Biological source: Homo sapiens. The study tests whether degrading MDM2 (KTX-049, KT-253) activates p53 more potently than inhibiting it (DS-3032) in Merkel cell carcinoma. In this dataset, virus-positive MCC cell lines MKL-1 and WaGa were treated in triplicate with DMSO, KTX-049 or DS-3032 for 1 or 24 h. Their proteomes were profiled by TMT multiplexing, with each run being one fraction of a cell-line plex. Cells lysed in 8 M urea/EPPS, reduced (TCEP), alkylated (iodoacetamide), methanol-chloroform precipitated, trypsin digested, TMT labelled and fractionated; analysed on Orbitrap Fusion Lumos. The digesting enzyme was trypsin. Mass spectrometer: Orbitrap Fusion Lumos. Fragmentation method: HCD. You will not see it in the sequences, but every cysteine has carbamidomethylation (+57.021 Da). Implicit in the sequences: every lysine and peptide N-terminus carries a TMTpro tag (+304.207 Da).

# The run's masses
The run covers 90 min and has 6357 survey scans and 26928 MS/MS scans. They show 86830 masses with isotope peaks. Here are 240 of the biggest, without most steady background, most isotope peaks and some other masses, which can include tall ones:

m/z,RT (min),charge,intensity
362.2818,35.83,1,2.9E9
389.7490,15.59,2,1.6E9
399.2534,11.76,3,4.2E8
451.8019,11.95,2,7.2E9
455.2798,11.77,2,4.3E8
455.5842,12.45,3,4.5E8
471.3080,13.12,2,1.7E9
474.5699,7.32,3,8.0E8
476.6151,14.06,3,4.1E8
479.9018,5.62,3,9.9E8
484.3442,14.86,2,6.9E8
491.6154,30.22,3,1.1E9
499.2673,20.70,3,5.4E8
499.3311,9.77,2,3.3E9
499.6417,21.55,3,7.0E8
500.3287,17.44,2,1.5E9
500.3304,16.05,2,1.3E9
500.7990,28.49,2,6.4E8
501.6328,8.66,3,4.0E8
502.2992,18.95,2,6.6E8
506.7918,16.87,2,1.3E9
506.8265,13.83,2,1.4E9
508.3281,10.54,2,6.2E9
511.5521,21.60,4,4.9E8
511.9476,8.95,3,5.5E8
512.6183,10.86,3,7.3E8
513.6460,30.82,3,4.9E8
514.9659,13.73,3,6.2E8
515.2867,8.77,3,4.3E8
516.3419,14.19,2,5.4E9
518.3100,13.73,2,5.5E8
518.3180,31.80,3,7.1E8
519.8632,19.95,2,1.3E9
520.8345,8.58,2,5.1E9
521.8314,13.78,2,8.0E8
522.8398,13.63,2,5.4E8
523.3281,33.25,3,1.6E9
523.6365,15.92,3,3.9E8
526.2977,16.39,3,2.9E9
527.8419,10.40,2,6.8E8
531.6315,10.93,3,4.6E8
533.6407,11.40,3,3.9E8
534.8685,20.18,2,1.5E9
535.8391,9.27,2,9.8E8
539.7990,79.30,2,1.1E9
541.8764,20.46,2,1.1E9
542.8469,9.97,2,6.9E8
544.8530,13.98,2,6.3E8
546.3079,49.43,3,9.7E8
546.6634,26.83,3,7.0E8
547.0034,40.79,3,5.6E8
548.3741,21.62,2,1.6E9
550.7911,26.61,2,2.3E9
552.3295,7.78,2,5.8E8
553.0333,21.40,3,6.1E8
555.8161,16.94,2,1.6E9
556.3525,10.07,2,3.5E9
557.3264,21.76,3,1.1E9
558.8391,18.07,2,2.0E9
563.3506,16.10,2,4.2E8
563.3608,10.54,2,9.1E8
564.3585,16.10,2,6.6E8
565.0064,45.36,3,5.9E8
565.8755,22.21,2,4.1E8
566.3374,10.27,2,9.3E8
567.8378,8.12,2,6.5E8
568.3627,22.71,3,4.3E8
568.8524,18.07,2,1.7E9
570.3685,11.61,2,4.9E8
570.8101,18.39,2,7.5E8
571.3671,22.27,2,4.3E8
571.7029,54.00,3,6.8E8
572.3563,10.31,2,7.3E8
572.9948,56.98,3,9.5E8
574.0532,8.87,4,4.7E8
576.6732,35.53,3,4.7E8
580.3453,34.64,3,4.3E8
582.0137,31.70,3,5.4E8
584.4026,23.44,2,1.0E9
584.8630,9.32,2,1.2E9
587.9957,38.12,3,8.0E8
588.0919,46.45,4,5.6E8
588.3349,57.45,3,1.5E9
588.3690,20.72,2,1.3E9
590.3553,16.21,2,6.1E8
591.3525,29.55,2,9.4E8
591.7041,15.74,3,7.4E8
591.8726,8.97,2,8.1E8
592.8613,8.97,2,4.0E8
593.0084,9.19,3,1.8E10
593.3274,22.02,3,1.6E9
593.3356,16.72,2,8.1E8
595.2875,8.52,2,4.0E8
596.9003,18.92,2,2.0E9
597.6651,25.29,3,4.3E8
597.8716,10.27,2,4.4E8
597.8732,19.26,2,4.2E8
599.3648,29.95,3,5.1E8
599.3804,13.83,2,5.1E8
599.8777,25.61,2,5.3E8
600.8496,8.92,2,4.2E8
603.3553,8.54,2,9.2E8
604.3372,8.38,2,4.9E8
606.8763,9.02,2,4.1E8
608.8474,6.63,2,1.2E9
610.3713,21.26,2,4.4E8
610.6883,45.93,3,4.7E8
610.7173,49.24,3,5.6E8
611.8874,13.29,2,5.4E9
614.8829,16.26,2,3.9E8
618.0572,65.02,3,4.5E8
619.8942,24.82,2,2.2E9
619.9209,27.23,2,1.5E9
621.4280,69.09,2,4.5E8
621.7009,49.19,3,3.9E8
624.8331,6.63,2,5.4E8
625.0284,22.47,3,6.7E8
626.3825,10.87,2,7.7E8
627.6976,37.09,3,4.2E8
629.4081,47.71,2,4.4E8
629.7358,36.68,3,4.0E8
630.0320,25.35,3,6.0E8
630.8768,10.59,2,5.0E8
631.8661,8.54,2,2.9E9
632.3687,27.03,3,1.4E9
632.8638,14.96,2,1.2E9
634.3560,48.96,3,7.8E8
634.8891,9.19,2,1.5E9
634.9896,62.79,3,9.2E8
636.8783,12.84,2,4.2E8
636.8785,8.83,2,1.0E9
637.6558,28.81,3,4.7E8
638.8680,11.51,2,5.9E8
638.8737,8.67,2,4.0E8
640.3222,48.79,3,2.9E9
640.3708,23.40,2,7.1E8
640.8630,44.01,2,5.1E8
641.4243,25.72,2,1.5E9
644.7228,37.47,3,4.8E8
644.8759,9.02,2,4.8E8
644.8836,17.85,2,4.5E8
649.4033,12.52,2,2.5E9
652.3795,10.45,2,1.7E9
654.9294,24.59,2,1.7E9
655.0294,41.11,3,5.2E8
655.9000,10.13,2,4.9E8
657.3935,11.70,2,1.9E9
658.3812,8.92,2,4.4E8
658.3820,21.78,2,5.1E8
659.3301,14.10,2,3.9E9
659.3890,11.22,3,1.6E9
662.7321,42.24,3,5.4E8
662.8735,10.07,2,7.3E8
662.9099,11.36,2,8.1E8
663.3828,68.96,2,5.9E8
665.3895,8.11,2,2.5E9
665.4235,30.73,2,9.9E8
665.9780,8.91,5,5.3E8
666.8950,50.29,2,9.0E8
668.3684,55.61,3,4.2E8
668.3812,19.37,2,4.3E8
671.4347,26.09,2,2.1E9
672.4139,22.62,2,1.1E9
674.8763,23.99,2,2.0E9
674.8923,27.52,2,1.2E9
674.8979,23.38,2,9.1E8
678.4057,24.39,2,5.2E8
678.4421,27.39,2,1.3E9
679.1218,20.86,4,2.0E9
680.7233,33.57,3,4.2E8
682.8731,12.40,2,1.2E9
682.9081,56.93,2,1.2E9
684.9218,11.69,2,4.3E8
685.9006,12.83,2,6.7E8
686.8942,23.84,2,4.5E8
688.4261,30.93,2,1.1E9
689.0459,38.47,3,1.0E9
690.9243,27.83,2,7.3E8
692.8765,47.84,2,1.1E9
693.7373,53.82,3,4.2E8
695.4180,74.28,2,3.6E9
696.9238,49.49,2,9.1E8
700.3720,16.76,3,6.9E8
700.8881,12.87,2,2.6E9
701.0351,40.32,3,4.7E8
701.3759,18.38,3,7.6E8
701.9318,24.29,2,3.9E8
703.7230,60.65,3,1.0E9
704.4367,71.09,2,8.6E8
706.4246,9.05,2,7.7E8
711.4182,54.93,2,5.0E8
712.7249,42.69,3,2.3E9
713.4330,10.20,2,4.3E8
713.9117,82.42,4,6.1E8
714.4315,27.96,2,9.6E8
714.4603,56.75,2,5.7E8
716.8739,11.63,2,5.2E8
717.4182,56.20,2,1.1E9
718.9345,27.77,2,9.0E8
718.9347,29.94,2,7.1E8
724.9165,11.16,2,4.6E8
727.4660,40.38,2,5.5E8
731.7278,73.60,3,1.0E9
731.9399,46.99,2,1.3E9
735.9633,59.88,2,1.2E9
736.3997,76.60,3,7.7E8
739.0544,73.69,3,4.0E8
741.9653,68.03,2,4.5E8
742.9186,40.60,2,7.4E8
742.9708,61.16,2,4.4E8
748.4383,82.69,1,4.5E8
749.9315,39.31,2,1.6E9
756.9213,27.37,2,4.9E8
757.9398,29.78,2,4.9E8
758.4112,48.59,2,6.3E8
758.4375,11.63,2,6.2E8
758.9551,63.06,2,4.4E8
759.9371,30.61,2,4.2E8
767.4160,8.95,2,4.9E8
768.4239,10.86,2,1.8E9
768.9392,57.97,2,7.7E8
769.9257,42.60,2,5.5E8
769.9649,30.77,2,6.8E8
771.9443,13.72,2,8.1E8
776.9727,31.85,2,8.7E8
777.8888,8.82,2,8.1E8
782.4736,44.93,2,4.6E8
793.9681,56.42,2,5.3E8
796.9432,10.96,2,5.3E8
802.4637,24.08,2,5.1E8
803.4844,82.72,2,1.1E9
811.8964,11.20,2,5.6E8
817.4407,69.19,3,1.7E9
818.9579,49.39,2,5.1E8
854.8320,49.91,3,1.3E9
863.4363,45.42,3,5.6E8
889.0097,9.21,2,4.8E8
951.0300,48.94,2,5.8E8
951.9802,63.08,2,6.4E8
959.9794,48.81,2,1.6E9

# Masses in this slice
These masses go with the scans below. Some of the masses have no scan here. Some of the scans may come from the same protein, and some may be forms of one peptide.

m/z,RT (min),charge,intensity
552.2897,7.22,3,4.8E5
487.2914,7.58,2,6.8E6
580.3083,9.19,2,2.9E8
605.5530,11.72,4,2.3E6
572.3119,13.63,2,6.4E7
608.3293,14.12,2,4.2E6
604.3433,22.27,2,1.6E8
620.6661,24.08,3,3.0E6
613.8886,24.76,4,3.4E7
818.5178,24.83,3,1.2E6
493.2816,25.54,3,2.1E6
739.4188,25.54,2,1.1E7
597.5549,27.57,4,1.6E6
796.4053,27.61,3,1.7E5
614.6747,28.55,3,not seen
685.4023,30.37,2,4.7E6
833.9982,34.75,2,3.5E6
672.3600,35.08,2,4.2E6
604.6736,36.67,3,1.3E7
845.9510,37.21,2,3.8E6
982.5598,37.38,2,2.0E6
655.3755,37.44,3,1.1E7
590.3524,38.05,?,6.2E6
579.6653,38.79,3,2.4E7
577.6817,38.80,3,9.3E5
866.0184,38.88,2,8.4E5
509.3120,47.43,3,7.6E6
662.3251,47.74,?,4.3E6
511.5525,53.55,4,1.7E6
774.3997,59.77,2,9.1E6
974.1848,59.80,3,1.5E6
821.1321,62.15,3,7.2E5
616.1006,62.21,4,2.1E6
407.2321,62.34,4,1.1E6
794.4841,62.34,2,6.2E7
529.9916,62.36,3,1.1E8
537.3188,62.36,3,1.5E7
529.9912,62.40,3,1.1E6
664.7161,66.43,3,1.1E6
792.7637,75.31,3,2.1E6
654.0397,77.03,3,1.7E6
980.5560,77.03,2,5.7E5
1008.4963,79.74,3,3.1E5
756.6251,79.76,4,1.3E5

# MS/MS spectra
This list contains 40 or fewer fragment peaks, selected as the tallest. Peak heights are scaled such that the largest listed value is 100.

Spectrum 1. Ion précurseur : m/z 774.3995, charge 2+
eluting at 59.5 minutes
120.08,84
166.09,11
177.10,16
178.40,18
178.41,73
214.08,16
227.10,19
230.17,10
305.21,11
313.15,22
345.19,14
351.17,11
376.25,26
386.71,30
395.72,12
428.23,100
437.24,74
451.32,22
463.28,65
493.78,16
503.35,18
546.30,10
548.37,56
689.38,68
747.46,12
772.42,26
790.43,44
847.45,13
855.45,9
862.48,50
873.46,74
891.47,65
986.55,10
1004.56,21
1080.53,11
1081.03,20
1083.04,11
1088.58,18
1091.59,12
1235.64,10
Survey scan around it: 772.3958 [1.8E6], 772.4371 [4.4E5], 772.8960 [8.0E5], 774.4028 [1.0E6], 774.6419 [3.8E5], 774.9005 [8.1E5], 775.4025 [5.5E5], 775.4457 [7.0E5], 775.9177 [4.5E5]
Proposed sequence: ASPETTLSSGFF
Probability correct: 0.99
From: 28S rRNA (cytosine-C(5))-methyltransferase (NSUN5, Q96P11)
What each peak is:
120.08,Imm-F
166.09,y1
227.10,internal-PE
305.21,whole tag
313.15,y2
376.25,b1
463.28,b2
689.38,b4
772.42,b5-H2O
790.43,b5
873.46,b6-H2O
891.47,b6
986.55,b7-H2O
1004.56,b7
1091.59,b8
1235.64,b10

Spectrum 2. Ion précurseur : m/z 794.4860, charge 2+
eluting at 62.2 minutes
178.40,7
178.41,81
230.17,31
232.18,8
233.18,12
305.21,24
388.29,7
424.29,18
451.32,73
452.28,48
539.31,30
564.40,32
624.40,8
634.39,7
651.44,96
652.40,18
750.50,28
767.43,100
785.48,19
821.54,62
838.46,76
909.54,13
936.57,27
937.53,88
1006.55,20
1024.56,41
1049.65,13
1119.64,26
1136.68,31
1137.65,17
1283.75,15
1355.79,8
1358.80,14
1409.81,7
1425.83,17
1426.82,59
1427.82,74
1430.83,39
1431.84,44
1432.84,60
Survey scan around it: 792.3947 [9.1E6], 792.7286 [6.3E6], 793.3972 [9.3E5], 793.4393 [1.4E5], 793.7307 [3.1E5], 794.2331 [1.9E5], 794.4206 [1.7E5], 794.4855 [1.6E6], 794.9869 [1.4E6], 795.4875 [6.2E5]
Proposed sequence: FSLDAVSLK
Probability correct: 0.99
From: Cytoplasmic dynein 1 light intermediate chain 1 (DYNC1LI1, Q9Y6G9)
What each peak is:
305.21,whole tag
424.29,a1
451.32,y1
452.28,b1
539.31,b2
564.40,y2
624.40,a3
634.39,b3-H2O
651.44,y3
652.40,b3
750.50,y4
767.43,b4
785.48,precursor-H2O++
821.54,y5
838.46,b5
909.54,a6
936.57,y6
937.53,b6
1006.55,b7-H2O
1024.56,b7
1049.65,y7
1119.64,b8-H2O
1136.68,y8
1137.65,b8

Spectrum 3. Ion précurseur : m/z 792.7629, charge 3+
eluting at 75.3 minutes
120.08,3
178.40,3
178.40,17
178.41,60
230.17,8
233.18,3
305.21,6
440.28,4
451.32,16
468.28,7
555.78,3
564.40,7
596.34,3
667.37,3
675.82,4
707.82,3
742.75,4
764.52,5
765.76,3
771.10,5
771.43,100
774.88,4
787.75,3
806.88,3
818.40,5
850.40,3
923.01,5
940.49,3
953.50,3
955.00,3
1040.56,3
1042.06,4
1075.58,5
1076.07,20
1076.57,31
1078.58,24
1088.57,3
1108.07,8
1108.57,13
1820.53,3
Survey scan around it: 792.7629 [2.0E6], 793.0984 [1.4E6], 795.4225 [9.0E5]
Proposed sequence: YGAATANYM(+15.99)EVVSLLK with a sodium ion in place of a proton (+21.982 Da); the site is not settled
Probability correct: 0.40
From: Glycerol-3-phosphate dehydrogenase, mitochondrial (GPD2, P43304), if the peptide is right
What each peak is:
305.21,whole tag
440.28,a1
451.32,y1
468.28,b1
564.40,y2
596.34,b3
667.37,b4
764.52,y4
771.43,precursor-CH4SO+++
923.01,y15-CH4SO++
953.50,b7
955.00,y15++

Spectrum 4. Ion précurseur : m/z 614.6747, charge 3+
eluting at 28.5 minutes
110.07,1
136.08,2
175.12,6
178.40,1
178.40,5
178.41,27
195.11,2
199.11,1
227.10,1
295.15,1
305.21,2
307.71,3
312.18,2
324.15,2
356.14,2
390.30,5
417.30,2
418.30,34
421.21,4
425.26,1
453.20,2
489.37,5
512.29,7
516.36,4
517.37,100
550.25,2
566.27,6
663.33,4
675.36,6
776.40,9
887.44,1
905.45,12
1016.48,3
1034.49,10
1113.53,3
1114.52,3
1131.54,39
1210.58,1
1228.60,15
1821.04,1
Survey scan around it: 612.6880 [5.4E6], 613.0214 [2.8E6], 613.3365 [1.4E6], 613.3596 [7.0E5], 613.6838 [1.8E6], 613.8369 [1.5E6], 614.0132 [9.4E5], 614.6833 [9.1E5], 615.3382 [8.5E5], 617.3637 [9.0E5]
Proposed sequence: LVPPPEETYSLHR
Probability correct: 0.99
From: Atypical kinase COQ8A, mitochondrial (COQ8A, Q8NI60)
What each peak is:
110.07,Imm-H
136.08,Imm-Y
175.12,y1
195.11,internal-PP
199.11,internal-PE-CO
227.10,internal-PE
295.15,y2-NH3
305.21,whole tag
312.18,y2
324.15,internal-PPE
356.14,internal-PEE
390.30,a1
418.30,b1
421.21,internal-PPPE
425.26,y3
453.20,internal-PPEE
489.37,a2
512.29,y4
517.37,b2
550.25,internal-PPPEE
566.27,y9++
663.33,y11++
675.36,y5
776.40,y6
887.44,y7-H2O
905.45,y7
1016.48,y8-H2O
1034.49,y8
1113.53,y9-H2O
1114.52,y9-NH3
1131.54,y9
1210.58,y10-H2O
1228.60,y10

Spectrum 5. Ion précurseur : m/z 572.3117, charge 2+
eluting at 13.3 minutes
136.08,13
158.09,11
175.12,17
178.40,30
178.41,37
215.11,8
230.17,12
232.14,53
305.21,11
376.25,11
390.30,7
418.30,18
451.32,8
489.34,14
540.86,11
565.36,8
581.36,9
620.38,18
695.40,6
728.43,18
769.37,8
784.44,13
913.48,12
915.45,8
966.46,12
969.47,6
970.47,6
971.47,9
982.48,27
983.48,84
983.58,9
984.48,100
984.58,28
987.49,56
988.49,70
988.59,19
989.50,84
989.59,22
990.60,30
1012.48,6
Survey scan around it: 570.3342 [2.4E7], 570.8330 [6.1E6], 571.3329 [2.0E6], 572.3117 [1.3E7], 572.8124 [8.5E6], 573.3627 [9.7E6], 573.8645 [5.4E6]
Proposed sequence: ALMYEGR
Probability correct: 0.98
From: Bifunctional 3'-phosphoadenosine 5'-phosphosulfate synthase 1 (PAPSS1, O43252)
What each peak is:
136.08,Imm-Y
158.09,y1-NH3
175.12,y1
215.11,y2-NH3
232.14,y2
305.21,whole tag
376.25,b1
489.34,b2
620.38,b3

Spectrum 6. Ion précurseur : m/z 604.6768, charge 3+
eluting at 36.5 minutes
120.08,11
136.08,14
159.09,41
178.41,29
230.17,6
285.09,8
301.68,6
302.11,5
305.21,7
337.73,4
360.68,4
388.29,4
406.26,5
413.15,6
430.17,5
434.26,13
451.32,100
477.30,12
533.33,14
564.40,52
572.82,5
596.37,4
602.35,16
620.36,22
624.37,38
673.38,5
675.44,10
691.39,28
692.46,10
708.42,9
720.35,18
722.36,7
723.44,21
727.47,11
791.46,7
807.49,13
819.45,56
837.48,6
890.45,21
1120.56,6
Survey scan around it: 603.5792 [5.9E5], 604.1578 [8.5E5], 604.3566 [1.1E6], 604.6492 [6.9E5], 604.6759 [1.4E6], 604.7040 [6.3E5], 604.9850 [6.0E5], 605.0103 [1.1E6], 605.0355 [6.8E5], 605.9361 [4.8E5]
Proposed sequence: EVSAQWDQLK
Probability correct: 0.99
From: Spectrin beta chain, erythrocytic (SPTB, P11277)
What each peak is:
159.09,Imm-W
302.11,internal-WD
305.21,whole tag
406.26,a1
430.17,internal-QWD
434.26,b1
451.32,y1
533.33,b2
564.40,y2
602.35,b3-H2O
620.36,b3
673.38,b4-H2O
675.44,y3-NH3
691.39,b4
692.46,y3
791.46,a5
807.49,y4
819.45,b5
1120.56,b7
Apparently also in the isolation window: TAFVNSCYIK, 3+, precursor 604.34. Ions: b2 477.30, b3 624.37, b4 723.44, y3 727.47, b5 837.48

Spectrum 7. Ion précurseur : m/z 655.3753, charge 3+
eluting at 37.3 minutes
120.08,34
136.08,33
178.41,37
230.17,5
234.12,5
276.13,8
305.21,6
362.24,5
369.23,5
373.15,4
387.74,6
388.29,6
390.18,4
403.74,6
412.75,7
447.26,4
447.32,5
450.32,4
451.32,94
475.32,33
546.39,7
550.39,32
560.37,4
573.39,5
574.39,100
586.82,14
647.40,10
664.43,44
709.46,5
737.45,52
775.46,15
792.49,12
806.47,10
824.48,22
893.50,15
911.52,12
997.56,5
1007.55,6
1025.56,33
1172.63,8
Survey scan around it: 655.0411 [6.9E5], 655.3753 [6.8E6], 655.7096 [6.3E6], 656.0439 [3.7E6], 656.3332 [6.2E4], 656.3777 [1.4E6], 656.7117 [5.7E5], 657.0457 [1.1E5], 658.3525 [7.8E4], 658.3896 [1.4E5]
Proposed sequence: GLVYSSNFQNVK
Probability correct: 0.99
From: 28S rRNA (cytosine-C(5))-methyltransferase (NSUN5, Q96P11)
What each peak is:
120.08,Imm-F
136.08,Imm-Y
276.13,internal-FQ
305.21,whole tag
362.24,b1
390.18,internal-NFQ
447.32,a2
451.32,y1
475.32,b2
546.39,a3
550.39,y2
574.39,b3
647.40,y3-NH3
664.43,y3
709.46,a4
737.45,b4
775.46,y4-NH3
792.49,y4
806.47,b5-H2O
824.48,b5
893.50,b6-H2O
911.52,b6
997.56,a7
1007.55,b7-H2O
1025.56,b7
1172.63,b8

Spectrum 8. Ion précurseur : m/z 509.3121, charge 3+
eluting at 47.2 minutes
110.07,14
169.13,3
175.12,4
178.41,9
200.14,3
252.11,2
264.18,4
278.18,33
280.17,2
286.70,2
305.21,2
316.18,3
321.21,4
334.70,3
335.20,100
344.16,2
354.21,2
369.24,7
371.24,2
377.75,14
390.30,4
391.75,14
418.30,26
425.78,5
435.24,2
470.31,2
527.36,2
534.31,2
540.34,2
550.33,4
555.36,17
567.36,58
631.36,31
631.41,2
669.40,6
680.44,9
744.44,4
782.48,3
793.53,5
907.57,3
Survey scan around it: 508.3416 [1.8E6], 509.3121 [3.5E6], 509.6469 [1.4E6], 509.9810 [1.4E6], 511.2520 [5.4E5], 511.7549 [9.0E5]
Proposed sequence: IHNLIPVM(+15.99)LR
Probability correct: 0.99
From: Atypical kinase COQ8A, mitochondrial (COQ8A, Q8NI60)
What each peak is:
110.07,Imm-H
175.12,y1
252.11,internal-HN
278.18,b2++
305.21,whole tag
316.18,y5++
335.20,b3++
344.16,internal-PVM(+15.99)
371.24,y3-CH4SO
390.30,a1
391.75,b4++
418.30,b1
435.24,y3
470.31,y4-CH4SO
527.36,a2
534.31,y4
555.36,b2
567.36,y5-CH4SO
631.36,y5
669.40,b3
680.44,y6-CH4SO
744.44,y6
782.48,b4
793.53,y7-CH4SO
907.57,y8-CH4SO

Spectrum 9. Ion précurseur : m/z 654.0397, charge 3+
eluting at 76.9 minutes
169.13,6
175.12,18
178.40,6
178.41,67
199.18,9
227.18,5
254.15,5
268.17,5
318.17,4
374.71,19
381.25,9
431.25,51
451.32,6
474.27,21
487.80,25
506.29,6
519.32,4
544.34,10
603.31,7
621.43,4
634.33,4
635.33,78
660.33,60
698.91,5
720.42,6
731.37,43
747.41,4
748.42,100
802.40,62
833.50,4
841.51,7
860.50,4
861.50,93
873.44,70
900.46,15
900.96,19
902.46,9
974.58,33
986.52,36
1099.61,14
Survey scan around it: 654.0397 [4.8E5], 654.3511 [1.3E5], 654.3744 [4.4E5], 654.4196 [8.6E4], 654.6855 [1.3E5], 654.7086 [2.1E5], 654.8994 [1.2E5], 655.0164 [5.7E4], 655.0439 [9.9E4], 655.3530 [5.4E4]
Proposed sequence: SNELLLLAAAGEGLER
Probability correct: 0.99
From: Mitochondrial protein C2orf69 (C2orf69, Q8N8R5)
What each peak is:
175.12,y1
199.18,internal-LL-CO
227.18,internal-LL
474.27,y4
506.29,b2
603.31,y5
635.33,b3
660.33,y6
720.42,a4
731.37,y7
748.42,b4
802.40,y8
833.50,a5
861.50,b5
873.44,y9
974.58,b6
986.52,y10
1099.61,y11

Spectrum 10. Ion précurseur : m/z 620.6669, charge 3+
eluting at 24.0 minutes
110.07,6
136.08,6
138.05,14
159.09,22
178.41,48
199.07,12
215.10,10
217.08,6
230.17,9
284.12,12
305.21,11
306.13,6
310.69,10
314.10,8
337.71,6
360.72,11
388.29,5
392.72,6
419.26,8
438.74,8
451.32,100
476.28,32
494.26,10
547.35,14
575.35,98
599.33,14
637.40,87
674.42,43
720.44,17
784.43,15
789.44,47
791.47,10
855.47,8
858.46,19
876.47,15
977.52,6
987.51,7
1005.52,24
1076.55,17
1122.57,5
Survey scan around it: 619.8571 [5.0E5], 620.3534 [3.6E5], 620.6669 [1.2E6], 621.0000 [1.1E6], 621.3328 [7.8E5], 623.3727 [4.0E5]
Proposed sequence: NGVVDSEAM(+15.99)WK
Probability correct: 0.99
From: SH3 domain-binding protein 4 (SH3BP4, Q9P0V3)
What each peak is:
159.09,Imm-W
199.07,internal-SE-H2O
215.10,internal-VD
217.08,internal-SE
305.21,whole tag
310.69,y2-NH3++
360.72,y3-CH4SO++
392.72,y3++
419.26,b1
451.32,y1
476.28,b2
547.35,a3
575.35,b3
599.33,precursor-CH4SO+++
637.40,y2
674.42,b4
720.44,y3-CH4SO
784.43,y3
789.44,b5
791.47,y4-CH4SO
855.47,y4
858.46,b6-H2O
876.47,b6
977.52,a7
987.51,b7-H2O
1005.52,b7
1076.55,b8
1122.57,y7-CH4SO

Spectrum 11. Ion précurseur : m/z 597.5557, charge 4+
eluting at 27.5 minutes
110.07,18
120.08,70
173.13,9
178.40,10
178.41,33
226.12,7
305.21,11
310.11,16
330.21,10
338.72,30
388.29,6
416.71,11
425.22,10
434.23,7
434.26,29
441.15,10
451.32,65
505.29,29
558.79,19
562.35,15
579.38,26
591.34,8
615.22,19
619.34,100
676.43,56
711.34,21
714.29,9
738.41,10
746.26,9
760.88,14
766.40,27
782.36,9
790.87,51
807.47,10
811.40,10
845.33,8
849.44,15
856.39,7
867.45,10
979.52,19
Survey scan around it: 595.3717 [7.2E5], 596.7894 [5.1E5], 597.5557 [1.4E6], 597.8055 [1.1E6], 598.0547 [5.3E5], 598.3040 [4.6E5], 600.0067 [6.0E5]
Proposed sequence: EANFTVSSMHGDMPQK
Probability correct: 0.99
From: Eukaryotic initiation factor 4A-III (EIF4A3, P38919)
What each peak is:
110.07,Imm-H
120.08,Imm-F
226.12,internal-PQ
305.21,whole tag
310.11,internal-HGD
330.21,y3-NH3++
338.72,y3++
434.26,b1
441.15,internal-MHGD
451.32,y1
505.29,b2
558.79,y7++
562.35,y2-NH3
579.38,y2
591.34,a3
619.34,b3
676.43,y3
711.34,y10++
738.41,a4
760.88,y11++
766.40,b4
782.36,b12-NH3++
790.87,b12++
807.47,y4
811.40,y12++
849.44,b5-H2O
856.39,b13++
867.45,b5
979.52,y6

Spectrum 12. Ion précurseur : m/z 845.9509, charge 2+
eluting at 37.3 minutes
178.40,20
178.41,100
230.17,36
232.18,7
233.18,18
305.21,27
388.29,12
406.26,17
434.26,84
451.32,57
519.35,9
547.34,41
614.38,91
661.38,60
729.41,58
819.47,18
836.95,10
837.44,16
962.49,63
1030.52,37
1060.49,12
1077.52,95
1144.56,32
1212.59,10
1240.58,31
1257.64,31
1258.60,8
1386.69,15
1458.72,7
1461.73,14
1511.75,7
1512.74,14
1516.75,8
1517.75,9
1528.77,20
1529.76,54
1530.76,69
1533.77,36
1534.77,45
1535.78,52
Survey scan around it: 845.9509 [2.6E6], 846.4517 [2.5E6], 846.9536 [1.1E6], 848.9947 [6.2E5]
Proposed sequence: ELNWDDYK
Probability correct: 0.99
From: Glycerol-3-phosphate dehydrogenase, mitochondrial (GPD2, P43304)
What each peak is:
305.21,whole tag
406.26,a1
434.26,b1
451.32,y1
519.35,a2
547.34,b2
614.38,y2
661.38,b3
729.41,y3
836.95,precursor-H2O++
837.44,precursor-NH3++
962.49,b5
1030.52,y5
1060.49,b6-NH3
1077.52,b6
1144.56,y6
1212.59,a7
1240.58,b7
1257.64,y7

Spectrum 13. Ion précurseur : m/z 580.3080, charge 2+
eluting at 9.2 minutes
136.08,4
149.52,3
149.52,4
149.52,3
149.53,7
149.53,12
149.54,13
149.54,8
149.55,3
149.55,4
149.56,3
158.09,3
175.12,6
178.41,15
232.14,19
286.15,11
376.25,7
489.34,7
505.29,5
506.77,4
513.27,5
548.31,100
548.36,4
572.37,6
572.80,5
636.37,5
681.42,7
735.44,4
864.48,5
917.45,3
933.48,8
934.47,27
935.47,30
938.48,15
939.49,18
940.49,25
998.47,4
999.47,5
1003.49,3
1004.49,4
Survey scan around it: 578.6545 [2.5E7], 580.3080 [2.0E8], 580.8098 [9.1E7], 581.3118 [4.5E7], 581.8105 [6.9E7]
Compared with scan 5, this peptide measures about 15.99 Da heavier. Recurring here: that scan's b1, b2, y1 and y2. Moved by the same mass: that scan's b3 to 636.37.
Proposed sequence: ALM(+15.99)YEGR
Probability correct: 0.80
From: Bifunctional 3'-phosphoadenosine 5'-phosphosulfate synthase 1 (PAPSS1, O43252), if the peptide is right
What each peak is:
136.08,Imm-Y
158.09,y1-NH3
175.12,y1
232.14,y2
376.25,b1
489.34,b2
548.31,precursor-CH4SO++
572.37,b3-CH4SO
636.37,b3
735.44,b4-CH4SO
864.48,b5-CH4SO

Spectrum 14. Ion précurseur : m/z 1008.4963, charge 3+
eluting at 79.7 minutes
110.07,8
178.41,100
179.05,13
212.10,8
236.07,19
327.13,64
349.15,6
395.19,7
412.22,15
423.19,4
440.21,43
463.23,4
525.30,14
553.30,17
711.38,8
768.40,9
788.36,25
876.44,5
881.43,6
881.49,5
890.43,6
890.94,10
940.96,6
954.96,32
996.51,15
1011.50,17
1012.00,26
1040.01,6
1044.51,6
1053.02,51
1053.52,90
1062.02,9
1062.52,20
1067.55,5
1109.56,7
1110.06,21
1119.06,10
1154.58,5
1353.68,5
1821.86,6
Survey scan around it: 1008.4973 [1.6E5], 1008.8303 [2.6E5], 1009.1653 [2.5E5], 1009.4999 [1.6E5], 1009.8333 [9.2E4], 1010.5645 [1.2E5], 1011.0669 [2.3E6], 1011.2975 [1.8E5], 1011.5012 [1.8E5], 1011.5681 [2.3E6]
Proposed sequence: GYWGLDASAQTTSHELTIPNDLIGC
Probability correct: 0.99
From: Poly(rC)-binding protein 2 (PCBP2, Q15366)
What each peak is:
110.07,Imm-H
179.05,y1
212.10,internal-PN
236.07,y2
327.13,internal-PND
349.15,y3
440.21,internal-IPND
525.30,b2
553.30,internal-PNDLI
711.38,b3
768.40,b4
788.36,y7
881.43,b14-H2O++
881.49,b5
890.43,b14++
890.94,y16-H2O++
954.96,b15++
996.51,b6
1011.50,b16++
1012.00,b16++ M+1
1053.02,b17-H2O++
1053.52,b17-NH3++
1062.02,b17++
1062.52,b17++ M+1
1067.55,b7
1109.56,b18-H2O++
1110.06,b18-NH3++
1154.58,b8
1353.68,b10

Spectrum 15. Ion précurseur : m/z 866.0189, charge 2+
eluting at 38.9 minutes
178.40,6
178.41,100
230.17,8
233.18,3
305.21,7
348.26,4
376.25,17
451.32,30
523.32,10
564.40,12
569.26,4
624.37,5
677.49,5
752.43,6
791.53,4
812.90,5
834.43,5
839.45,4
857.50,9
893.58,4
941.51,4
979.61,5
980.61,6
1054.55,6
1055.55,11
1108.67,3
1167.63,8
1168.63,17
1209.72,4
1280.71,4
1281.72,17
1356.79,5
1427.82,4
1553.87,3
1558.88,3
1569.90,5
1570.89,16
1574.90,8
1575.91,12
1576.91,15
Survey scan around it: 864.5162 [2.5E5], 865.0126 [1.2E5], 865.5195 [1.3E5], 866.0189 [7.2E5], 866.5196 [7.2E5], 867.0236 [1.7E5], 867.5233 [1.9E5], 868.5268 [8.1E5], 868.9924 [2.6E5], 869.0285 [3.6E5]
Proposed sequence: AFTQSTNLIK
Probability correct: 0.99
From: Zinc finger protein 629 (ZNF629, Q9UEG4)
What each peak is:
305.21,whole tag
348.26,a1
376.25,b1
451.32,y1
523.32,b2
564.40,y2
624.37,b3
677.49,y3
752.43,b4
791.53,y4
839.45,b5
857.50,precursor-NH3++
979.61,y6
980.61,y6 M+1
1054.55,b7
1167.63,b8
1280.71,b9

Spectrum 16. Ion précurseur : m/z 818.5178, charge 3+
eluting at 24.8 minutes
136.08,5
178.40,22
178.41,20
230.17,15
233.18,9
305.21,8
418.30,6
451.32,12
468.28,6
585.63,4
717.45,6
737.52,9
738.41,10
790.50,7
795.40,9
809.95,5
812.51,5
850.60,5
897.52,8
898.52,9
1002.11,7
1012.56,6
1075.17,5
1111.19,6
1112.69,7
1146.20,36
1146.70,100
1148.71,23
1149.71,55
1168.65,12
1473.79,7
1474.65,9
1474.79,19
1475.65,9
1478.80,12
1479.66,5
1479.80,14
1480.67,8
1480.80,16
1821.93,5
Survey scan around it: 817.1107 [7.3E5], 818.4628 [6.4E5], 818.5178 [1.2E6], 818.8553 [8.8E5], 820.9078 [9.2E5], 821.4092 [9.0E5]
Proposed sequence: KIQGIEEYKK as its M+1 isotope
Probability correct: 0.40
From: Cytoplasmic dynein 1 light intermediate chain 1 (DYNC1LI1, Q9Y6G9), if the peptide is right
What each peak is:
136.08,Imm-Y
305.21,whole tag
451.32,y1
737.52,b1
812.51,precursor-NH3+++
850.60,b2

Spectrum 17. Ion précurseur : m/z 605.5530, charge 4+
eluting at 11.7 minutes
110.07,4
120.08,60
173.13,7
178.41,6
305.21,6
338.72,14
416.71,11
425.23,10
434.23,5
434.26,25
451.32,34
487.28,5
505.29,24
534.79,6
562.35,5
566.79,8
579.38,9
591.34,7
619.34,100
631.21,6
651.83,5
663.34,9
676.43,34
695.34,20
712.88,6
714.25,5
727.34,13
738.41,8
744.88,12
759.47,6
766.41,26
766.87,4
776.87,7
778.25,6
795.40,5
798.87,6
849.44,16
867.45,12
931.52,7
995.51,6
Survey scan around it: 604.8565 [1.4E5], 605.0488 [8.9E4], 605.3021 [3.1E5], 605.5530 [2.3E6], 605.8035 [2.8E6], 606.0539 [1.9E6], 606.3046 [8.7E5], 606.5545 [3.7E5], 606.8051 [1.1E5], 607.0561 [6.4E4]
Against scan 11, the neutral mass is about 31.99 Da heavier. Recurring here: that scan's b2, b3, b4, b5, y1, y2, y3 and y3++. Shifted by that mass, divided by the ion's charge: that scan's y10++ to 727.34, y11++ to 776.87.
Proposed sequence: EANFTVSSM(+15.99)HGDM(+15.99)PQK
Probability correct: 0.99
From: Eukaryotic initiation factor 4A-III (EIF4A3, P38919)
What each peak is:
110.07,Imm-H
120.08,Imm-F
305.21,whole tag
338.72,y3++
434.26,b1
451.32,y1
487.28,b2-H2O
505.29,b2
534.79,y7-CH4SO++
562.35,y2-NH3
566.79,y7++
579.38,y2
591.34,a3
619.34,b3
676.43,y3
695.34,y10-CH4SO++
727.34,y10++
738.41,a4
744.88,y11-CH4SO++
759.47,y4-CH4SO
766.41,b4
776.87,y11++
798.87,b12++
849.44,b5-H2O
867.45,b5
931.52,y6-CH4SO
995.51,y6

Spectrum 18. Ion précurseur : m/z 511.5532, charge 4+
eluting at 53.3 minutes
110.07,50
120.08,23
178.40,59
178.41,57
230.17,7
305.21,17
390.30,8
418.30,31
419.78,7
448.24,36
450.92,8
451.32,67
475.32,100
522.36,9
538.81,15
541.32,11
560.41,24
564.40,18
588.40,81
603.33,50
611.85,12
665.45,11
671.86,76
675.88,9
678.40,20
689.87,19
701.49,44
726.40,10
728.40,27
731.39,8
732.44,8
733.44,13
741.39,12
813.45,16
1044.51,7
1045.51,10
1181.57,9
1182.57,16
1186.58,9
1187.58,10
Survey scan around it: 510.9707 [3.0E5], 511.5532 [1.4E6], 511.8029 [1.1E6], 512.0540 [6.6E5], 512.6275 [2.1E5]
Proposed sequence: not identified

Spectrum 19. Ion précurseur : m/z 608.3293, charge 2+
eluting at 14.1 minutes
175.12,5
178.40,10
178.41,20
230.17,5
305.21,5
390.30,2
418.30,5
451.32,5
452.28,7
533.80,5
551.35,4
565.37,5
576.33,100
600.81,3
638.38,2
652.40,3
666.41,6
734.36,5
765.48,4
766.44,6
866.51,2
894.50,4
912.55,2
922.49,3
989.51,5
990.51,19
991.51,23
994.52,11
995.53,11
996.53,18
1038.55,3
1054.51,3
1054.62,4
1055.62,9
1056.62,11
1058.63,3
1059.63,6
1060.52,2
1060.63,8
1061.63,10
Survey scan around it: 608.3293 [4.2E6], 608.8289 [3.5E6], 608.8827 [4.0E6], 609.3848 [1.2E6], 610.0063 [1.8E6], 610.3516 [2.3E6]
Proposed sequence: LFSNQM(+15.99)R
Probability correct: 0.90
From: LisH domain-containing protein ARMC9 (ARMC9, Q7Z3E5)
What each peak is:
175.12,y1
305.21,whole tag
390.30,a1
418.30,b1
565.37,b2
576.33,precursor-CH4SO++
652.40,b3
734.36,y6-CH4SO
766.44,b4
866.51,a5
894.50,b5

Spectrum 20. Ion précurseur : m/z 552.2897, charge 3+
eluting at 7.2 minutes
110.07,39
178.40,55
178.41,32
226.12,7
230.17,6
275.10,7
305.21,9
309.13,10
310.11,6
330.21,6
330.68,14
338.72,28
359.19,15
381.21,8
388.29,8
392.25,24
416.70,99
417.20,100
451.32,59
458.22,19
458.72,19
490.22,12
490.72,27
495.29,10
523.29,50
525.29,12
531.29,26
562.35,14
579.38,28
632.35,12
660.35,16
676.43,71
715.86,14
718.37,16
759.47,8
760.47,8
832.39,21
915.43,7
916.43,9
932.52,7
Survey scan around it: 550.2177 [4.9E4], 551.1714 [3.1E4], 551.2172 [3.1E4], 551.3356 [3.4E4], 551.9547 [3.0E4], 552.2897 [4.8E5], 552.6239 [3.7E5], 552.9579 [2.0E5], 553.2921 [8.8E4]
Relative to scan 17, the neutral mass is about 764.34 Da lighter. Shared peaks include scan 17's y1, y2, y3 and y3++. Moved by the same mass, divided by the ion's charge: scan 17's b12++ to 416.70 (b5++ here).
Proposed sequence: SMHGDM(+15.99)PQK
Probability correct: 0.99
From: Eukaryotic initiation factor 4A-III (EIF4A3, P38919)
What each peak is:
110.07,Imm-H
226.12,internal-PQ
305.21,whole tag
310.11,internal-HGD
330.21,y3-NH3++
330.68,b3++
338.72,y3++
359.19,b4++
392.25,b1
416.70,b5++
417.20,b5++ M+1
451.32,y1
490.22,b6++
495.29,a2
523.29,b2
562.35,y2-NH3
579.38,y2
632.35,a3
660.35,b3
676.43,y3
759.47,y4-CH4SO
832.39,b5
915.43,b6-CH4SO

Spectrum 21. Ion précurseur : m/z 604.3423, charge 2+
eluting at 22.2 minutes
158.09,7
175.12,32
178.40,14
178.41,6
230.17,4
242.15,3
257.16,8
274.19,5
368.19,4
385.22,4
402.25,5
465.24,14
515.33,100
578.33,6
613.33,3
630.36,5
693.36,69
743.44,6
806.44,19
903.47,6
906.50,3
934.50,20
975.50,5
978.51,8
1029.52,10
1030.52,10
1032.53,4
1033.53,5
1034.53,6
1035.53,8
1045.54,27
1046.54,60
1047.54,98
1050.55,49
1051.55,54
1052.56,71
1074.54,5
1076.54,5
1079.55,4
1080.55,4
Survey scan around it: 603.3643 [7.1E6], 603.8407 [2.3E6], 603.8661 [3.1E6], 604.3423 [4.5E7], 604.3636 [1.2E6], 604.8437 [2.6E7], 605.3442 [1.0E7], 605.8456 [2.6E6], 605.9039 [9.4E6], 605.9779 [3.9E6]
Proposed sequence: CLDIQVR
Probability correct: 0.99
From: Eukaryotic initiation factor 4A-III (EIF4A3, P38919)
What each peak is:
158.09,y1-NH3
175.12,y1
257.16,y2-NH3
274.19,y2
385.22,y3-NH3
402.25,y3
465.24,b1
515.33,y4
578.33,b2
613.33,y5-NH3
630.36,y5
693.36,b3
743.44,y6
806.44,b4
906.50,a5
934.50,b5

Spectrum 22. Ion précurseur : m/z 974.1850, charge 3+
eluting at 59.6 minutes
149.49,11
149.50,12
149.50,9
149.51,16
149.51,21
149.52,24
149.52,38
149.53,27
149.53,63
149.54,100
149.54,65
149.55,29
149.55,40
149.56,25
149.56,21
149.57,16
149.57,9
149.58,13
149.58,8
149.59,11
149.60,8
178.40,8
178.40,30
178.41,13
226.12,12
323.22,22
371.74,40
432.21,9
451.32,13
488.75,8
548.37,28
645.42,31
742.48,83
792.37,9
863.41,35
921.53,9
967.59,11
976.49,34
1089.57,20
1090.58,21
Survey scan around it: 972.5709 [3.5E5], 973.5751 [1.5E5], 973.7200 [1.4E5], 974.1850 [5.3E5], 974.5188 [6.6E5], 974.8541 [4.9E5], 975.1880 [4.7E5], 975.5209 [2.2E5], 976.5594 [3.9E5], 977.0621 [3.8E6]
Proposed sequence: DDQEAILTQFCVQTPQPPPK
Probability correct: 0.90
From: SH3 domain-binding protein 4 (SH3BP4, Q9P0V3)
What each peak is:
323.22,y3++
371.74,y4++
451.32,y1
548.37,y2
645.42,y3
742.48,y4
792.37,b4
863.41,b5
967.59,y6
976.49,b6
1089.57,b7
1090.58,b7 M+1

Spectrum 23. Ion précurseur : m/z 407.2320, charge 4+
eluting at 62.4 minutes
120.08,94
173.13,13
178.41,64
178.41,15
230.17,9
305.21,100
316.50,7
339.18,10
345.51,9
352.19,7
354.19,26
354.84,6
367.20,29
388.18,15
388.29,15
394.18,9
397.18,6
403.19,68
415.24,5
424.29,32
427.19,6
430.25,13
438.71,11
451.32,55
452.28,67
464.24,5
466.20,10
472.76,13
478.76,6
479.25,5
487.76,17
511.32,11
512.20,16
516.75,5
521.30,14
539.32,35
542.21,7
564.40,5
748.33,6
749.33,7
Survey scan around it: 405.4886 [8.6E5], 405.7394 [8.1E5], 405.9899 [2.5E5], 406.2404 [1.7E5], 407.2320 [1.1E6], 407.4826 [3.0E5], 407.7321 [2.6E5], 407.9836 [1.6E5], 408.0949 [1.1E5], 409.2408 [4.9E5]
Against scan 2, this peptide measures about 37.94 Da heavier. The peaks in common include scan 2's b1, b2, y1 and y2.
Proposed sequence: FSLDAVSLK and a calcium ion in place of two protons (+37.947 Da), position not fixed by the fragments
Probability correct: 0.90
From: Cytoplasmic dynein 1 light intermediate chain 1 (DYNC1LI1, Q9Y6G9)
What each peak is:
120.08,Imm-F
305.21,whole tag
424.29,a1
451.32,y1
452.28,b1
478.76,y6-H2O++
479.25,y6-NH3++
487.76,y6++
511.32,a2
521.30,b2-H2O
539.32,b2
564.40,y2

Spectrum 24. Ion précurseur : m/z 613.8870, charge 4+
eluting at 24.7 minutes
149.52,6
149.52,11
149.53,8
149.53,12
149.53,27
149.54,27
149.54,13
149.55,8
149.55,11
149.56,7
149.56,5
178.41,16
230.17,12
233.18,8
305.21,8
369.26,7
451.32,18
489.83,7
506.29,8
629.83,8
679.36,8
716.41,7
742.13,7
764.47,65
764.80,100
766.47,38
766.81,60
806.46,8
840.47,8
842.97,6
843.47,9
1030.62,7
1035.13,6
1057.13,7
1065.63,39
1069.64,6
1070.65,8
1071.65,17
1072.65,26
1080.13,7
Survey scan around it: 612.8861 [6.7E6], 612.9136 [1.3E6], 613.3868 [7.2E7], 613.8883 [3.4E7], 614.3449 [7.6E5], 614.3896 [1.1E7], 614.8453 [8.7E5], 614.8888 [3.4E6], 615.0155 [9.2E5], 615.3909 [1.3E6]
Proposed sequence: KIQGIEEYKK
Probability correct: 0.90
From: Cytoplasmic dynein 1 light intermediate chain 1 (DYNC1LI1, Q9Y6G9)
What each peak is:
305.21,whole tag
369.26,b1++
451.32,y1
489.83,b3++

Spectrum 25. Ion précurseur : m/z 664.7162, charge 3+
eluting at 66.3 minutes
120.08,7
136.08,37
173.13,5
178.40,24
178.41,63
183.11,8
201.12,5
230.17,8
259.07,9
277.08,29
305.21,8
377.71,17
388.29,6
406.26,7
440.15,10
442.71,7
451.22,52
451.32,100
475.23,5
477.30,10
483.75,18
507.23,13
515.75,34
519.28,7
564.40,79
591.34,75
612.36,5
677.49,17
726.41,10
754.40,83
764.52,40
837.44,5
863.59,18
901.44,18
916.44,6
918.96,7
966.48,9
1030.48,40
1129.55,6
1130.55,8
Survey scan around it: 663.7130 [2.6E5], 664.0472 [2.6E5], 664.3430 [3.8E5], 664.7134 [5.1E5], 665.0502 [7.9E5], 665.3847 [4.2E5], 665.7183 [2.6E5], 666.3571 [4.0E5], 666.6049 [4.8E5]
Proposed sequence: TANYM(+15.99)EVVSLLK
Probability correct: 0.99
From: Glycerol-3-phosphate dehydrogenase, mitochondrial (GPD2, P43304)
What each peak is:
136.08,Imm-Y
173.13,internal-SL-CO
183.11,internal-SL-H2O
201.12,internal-SL
259.07,internal-M(+15.99)E-H2O
277.08,internal-M(+15.99)E
305.21,whole tag
406.26,b1
440.15,internal-YM(+15.99)E
451.32,y1
477.30,b2
564.40,y2
591.34,b3
677.49,y3
726.41,a4
754.40,b4
764.52,y4
837.44,b5-CH4SO
863.59,y5
901.44,b5
966.48,b6-CH4SO
1030.48,b6
1129.55,b7
1130.55,b7 M+1

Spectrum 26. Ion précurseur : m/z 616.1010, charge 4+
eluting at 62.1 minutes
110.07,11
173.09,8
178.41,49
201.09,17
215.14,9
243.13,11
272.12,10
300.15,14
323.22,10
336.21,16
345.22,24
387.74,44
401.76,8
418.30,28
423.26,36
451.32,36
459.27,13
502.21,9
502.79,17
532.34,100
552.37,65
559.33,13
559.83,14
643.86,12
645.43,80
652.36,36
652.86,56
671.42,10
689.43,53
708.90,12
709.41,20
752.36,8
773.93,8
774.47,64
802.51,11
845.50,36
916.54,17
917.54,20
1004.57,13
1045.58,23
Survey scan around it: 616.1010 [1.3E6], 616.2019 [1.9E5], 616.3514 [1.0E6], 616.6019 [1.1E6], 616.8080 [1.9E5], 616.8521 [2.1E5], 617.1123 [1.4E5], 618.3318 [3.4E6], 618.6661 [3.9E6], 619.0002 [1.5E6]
Proposed sequence: INLEAAELGEISDIHTK
Probability correct: 0.99
From: Serine/threonine-protein kinase TBK1 (TBK1, Q9UHD2)
What each peak is:
110.07,Imm-H
173.09,internal-EA-CO
201.09,internal-EA
215.14,internal-LE-CO
243.13,internal-LE
272.12,internal-EAA
300.15,internal-ELG
336.21,y3-H2O++
345.22,y3++
401.76,y4++
418.30,b1
451.32,y1
459.27,y5++
502.79,y6++
532.34,b2
552.37,y2
559.33,y7++
559.83,y7++ M+1
645.43,b3
652.36,y9++
652.86,y9++ M+1
671.42,y3-H2O
689.43,y3
708.90,y10++
709.41,y10++ M+1
774.47,b4
802.51,y4
845.50,b5
916.54,b6
917.54,y5
1004.57,y6
1045.58,b7

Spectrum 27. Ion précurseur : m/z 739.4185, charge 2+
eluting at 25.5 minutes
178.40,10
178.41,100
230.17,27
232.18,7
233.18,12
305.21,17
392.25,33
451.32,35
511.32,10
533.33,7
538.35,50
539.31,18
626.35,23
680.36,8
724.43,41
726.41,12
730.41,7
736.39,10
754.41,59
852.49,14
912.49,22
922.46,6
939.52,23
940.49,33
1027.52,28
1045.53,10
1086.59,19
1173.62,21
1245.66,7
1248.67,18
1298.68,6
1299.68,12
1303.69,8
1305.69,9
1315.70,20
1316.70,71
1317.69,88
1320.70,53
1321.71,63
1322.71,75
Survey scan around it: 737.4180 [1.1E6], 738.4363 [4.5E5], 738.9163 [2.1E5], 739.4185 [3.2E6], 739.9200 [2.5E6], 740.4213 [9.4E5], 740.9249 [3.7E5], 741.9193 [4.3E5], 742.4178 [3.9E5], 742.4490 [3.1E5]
Proposed sequence: SFSQWSK
Probability correct: 0.99
From: Zinc finger protein 629 (ZNF629, Q9UEG4)
What each peak is:
305.21,whole tag
392.25,b1
451.32,y1
511.32,a2
538.35,y2
539.31,b2
626.35,b3
724.43,y3
726.41,a4
730.41,precursor-H2O++
736.39,b4-H2O
754.41,b4
852.49,y4
912.49,a5
939.52,y5
940.49,b5
1027.52,b6
1086.59,y6

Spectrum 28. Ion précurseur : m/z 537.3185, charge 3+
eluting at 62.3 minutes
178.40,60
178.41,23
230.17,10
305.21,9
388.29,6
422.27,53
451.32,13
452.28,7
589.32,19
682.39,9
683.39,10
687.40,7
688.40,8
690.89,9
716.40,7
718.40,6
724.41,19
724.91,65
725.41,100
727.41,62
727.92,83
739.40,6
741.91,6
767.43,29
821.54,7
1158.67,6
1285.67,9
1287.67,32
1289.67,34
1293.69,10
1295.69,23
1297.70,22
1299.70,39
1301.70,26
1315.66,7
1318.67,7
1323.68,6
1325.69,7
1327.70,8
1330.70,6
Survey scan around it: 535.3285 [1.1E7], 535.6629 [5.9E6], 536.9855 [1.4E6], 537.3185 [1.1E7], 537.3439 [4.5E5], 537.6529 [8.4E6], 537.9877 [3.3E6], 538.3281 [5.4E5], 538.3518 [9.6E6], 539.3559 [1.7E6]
Proposed sequence: unidentified

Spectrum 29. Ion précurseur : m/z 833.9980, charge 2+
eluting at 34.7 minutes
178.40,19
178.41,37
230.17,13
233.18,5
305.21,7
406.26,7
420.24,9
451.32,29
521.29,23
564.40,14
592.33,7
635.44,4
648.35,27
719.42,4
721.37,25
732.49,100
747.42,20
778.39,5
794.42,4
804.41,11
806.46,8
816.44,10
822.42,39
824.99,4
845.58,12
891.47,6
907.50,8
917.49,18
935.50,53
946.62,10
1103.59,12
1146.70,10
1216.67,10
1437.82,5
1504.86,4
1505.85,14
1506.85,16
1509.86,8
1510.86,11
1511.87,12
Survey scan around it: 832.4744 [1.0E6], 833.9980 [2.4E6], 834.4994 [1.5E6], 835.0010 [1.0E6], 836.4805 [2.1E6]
Proposed sequence: TDAETLPALK
Probability correct: 0.99
From: Bifunctional 3'-phosphoadenosine 5'-phosphosulfate synthase 1 (PAPSS1, O43252)
What each peak is:
305.21,whole tag
406.26,b1
451.32,y1
521.29,b2
564.40,y2
592.33,b3
635.44,y3
721.37,b4
732.49,y4
794.42,a5
804.41,b5-H2O
822.42,b5
824.99,precursor-H2O++
845.58,y5
907.50,a6
917.49,b6-H2O
935.50,b6
946.62,y6
1103.59,b8
1146.70,y8
1216.67,b9

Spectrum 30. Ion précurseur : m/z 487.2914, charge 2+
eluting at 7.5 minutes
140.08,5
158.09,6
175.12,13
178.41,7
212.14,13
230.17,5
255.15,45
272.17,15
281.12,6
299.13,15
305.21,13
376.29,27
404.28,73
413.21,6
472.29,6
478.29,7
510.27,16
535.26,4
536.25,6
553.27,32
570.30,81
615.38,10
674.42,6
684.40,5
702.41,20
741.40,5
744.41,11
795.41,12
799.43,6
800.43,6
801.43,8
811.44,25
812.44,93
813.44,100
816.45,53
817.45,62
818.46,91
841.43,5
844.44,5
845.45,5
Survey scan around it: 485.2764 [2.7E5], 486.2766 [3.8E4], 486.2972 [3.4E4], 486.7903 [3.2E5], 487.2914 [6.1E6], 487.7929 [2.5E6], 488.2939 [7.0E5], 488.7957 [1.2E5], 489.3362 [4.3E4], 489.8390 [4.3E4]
Proposed sequence: VPGGSPR
Probability correct: 0.99
From: Cytoplasmic dynein 1 light intermediate chain 1 (DYNC1LI1, Q9Y6G9) (or a close relative)
What each peak is:
158.09,y1-NH3
175.12,y1
255.15,y2-NH3
272.17,y2
299.13,internal-PGGS
305.21,whole tag
376.29,a1
404.28,b1
478.29,precursor-H2O++
553.27,y6-NH3
570.30,y6
615.38,b4
674.42,a5
684.40,b5-H2O
702.41,b5

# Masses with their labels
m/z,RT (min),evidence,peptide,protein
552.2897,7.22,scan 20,SMHGDM(+15.99)PQK,EIF4A3
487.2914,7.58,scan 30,VPGGSPR,DYNC1LI1 (or a close relative)
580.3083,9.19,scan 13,ALM(+15.99)YEGR (uncertain),"PAPSS1, if the peptide is right"
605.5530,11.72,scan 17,EANFTVSSM(+15.99)HGDM(+15.99)PQK,EIF4A3
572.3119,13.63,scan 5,ALMYEGR,PAPSS1
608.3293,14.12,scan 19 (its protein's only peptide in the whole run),LFSNQM(+15.99)R,ARMC9 (rests on one peptide)
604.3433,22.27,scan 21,CLDIQVR,EIF4A3
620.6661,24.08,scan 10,NGVVDSEAM(+15.99)WK,SH3BP4
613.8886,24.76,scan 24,KIQGIEEYKK,DYNC1LI1
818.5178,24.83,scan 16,KIQGIEEYKK as its M+1 isotope (only a guess),"DYNC1LI1, if the peptide is right"
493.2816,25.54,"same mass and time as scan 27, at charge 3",SFSQWSK,ZNF629
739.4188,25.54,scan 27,SFSQWSK,ZNF629
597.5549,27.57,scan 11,EANFTVSSMHGDMPQK,EIF4A3
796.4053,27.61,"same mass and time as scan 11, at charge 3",EANFTVSSMHGDMPQK,EIF4A3
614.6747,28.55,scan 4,LVPPPEETYSLHR,COQ8A
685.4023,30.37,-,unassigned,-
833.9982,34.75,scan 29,TDAETLPALK,PAPSS1
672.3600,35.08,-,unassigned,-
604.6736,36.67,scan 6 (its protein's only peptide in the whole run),EVSAQWDQLK,SPTB (rests on one peptide)
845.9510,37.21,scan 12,ELNWDDYK,GPD2
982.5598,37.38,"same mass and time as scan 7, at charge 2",GLVYSSNFQNVK,NSUN5
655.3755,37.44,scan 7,GLVYSSNFQNVK,NSUN5
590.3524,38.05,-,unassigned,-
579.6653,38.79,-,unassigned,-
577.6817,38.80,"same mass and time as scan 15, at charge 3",AFTQSTNLIK,ZNF629
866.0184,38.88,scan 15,AFTQSTNLIK,ZNF629
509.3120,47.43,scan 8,IHNLIPVM(+15.99)LR,COQ8A
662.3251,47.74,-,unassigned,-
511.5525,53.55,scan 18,unassigned,-
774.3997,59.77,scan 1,ASPETTLSSGFF,NSUN5
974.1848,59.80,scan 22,DDQEAILTQFCVQTPQPPPK,SH3BP4
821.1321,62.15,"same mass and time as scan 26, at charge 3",INLEAAELGEISDIHTK,TBK1
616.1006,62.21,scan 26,INLEAAELGEISDIHTK,TBK1
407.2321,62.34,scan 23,"FSLDAVSLK plus a calcium ion in place of two protons (+37.947 Da), site not determined",DYNC1LI1
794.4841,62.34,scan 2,FSLDAVSLK,DYNC1LI1
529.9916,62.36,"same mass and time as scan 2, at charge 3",FSLDAVSLK,DYNC1LI1
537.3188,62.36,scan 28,unassigned,-
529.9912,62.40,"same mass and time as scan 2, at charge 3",FSLDAVSLK,DYNC1LI1
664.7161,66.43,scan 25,TANYM(+15.99)EVVSLLK,GPD2
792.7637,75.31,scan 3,"YGAATANYM(+15.99)EVVSLLK, carrying a sodium ion in place of a proton (+21.982 Da) at an undetermined site (only a guess)","GPD2, if the peptide is right"
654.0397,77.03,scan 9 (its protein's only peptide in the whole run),SNELLLLAAAGEGLER,C2orf69 (rests on one peptide)
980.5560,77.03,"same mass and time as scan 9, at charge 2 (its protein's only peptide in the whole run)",SNELLLLAAAGEGLER,C2orf69 (rests on one peptide)
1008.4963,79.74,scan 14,GYWGLDASAQTTSHELTIPNDLIGC,PCBP2
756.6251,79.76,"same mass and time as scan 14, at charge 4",GYWGLDASAQTTSHELTIPNDLIGC,PCBP2

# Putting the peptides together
- Scans 1 and 7: 2 peptides of 28S rRNA (cytosine-C(5))-methyltransferase (NSUN5, Q96P11). These scans cover residues 23-34 and 407-418 of its 429 residues.
- Scans 2, 23, 24 and 30: 3 peptides of Cytoplasmic dynein 1 light intermediate chain 1 (DYNC1LI1, Q9Y6G9). These scans cover residues 86-95, 134-142 and 401-407 of its 523 residues. 1 of the peptides could also come from a close relative. Scan 16 may belong here too.
- Scans 4 and 8: 2 peptides of Atypical kinase COQ8A, mitochondrial (COQ8A, Q8NI60). These scans cover residues 587-596 and 599-611 of its 647 residues.
- Scans 5 and 29: 2 peptides of Bifunctional 3'-phosphoadenosine 5'-phosphosulfate synthase 1 (PAPSS1, O43252). These scans cover residues 249-258 and 327-333 of its 624 residues. Scan 13 may belong here too.
- Scans 10 and 22: 2 peptides of SH3 domain-binding protein 4 (SH3BP4, Q9P0V3). These scans cover residues 595-614 and 883-893 of its 963 residues.
- Scans 11, 17, 20 and 21: 3 peptides of Eukaryotic initiation factor 4A-III (EIF4A3, P38919). These scans cover residues 99-105 and 299-314 of its 411 residues.
- Scans 12 and 25: 2 peptides of Glycerol-3-phosphate dehydrogenase, mitochondrial (GPD2, P43304). These scans cover residues 243-254 and 580-587 of its 727 residues. Scan 3 may belong here too.
- Scans 15 and 27: 2 peptides of Zinc finger protein 629 (ZNF629, Q9UEG4). These scans cover residues 158-164 and 242-251 of its 869 residues.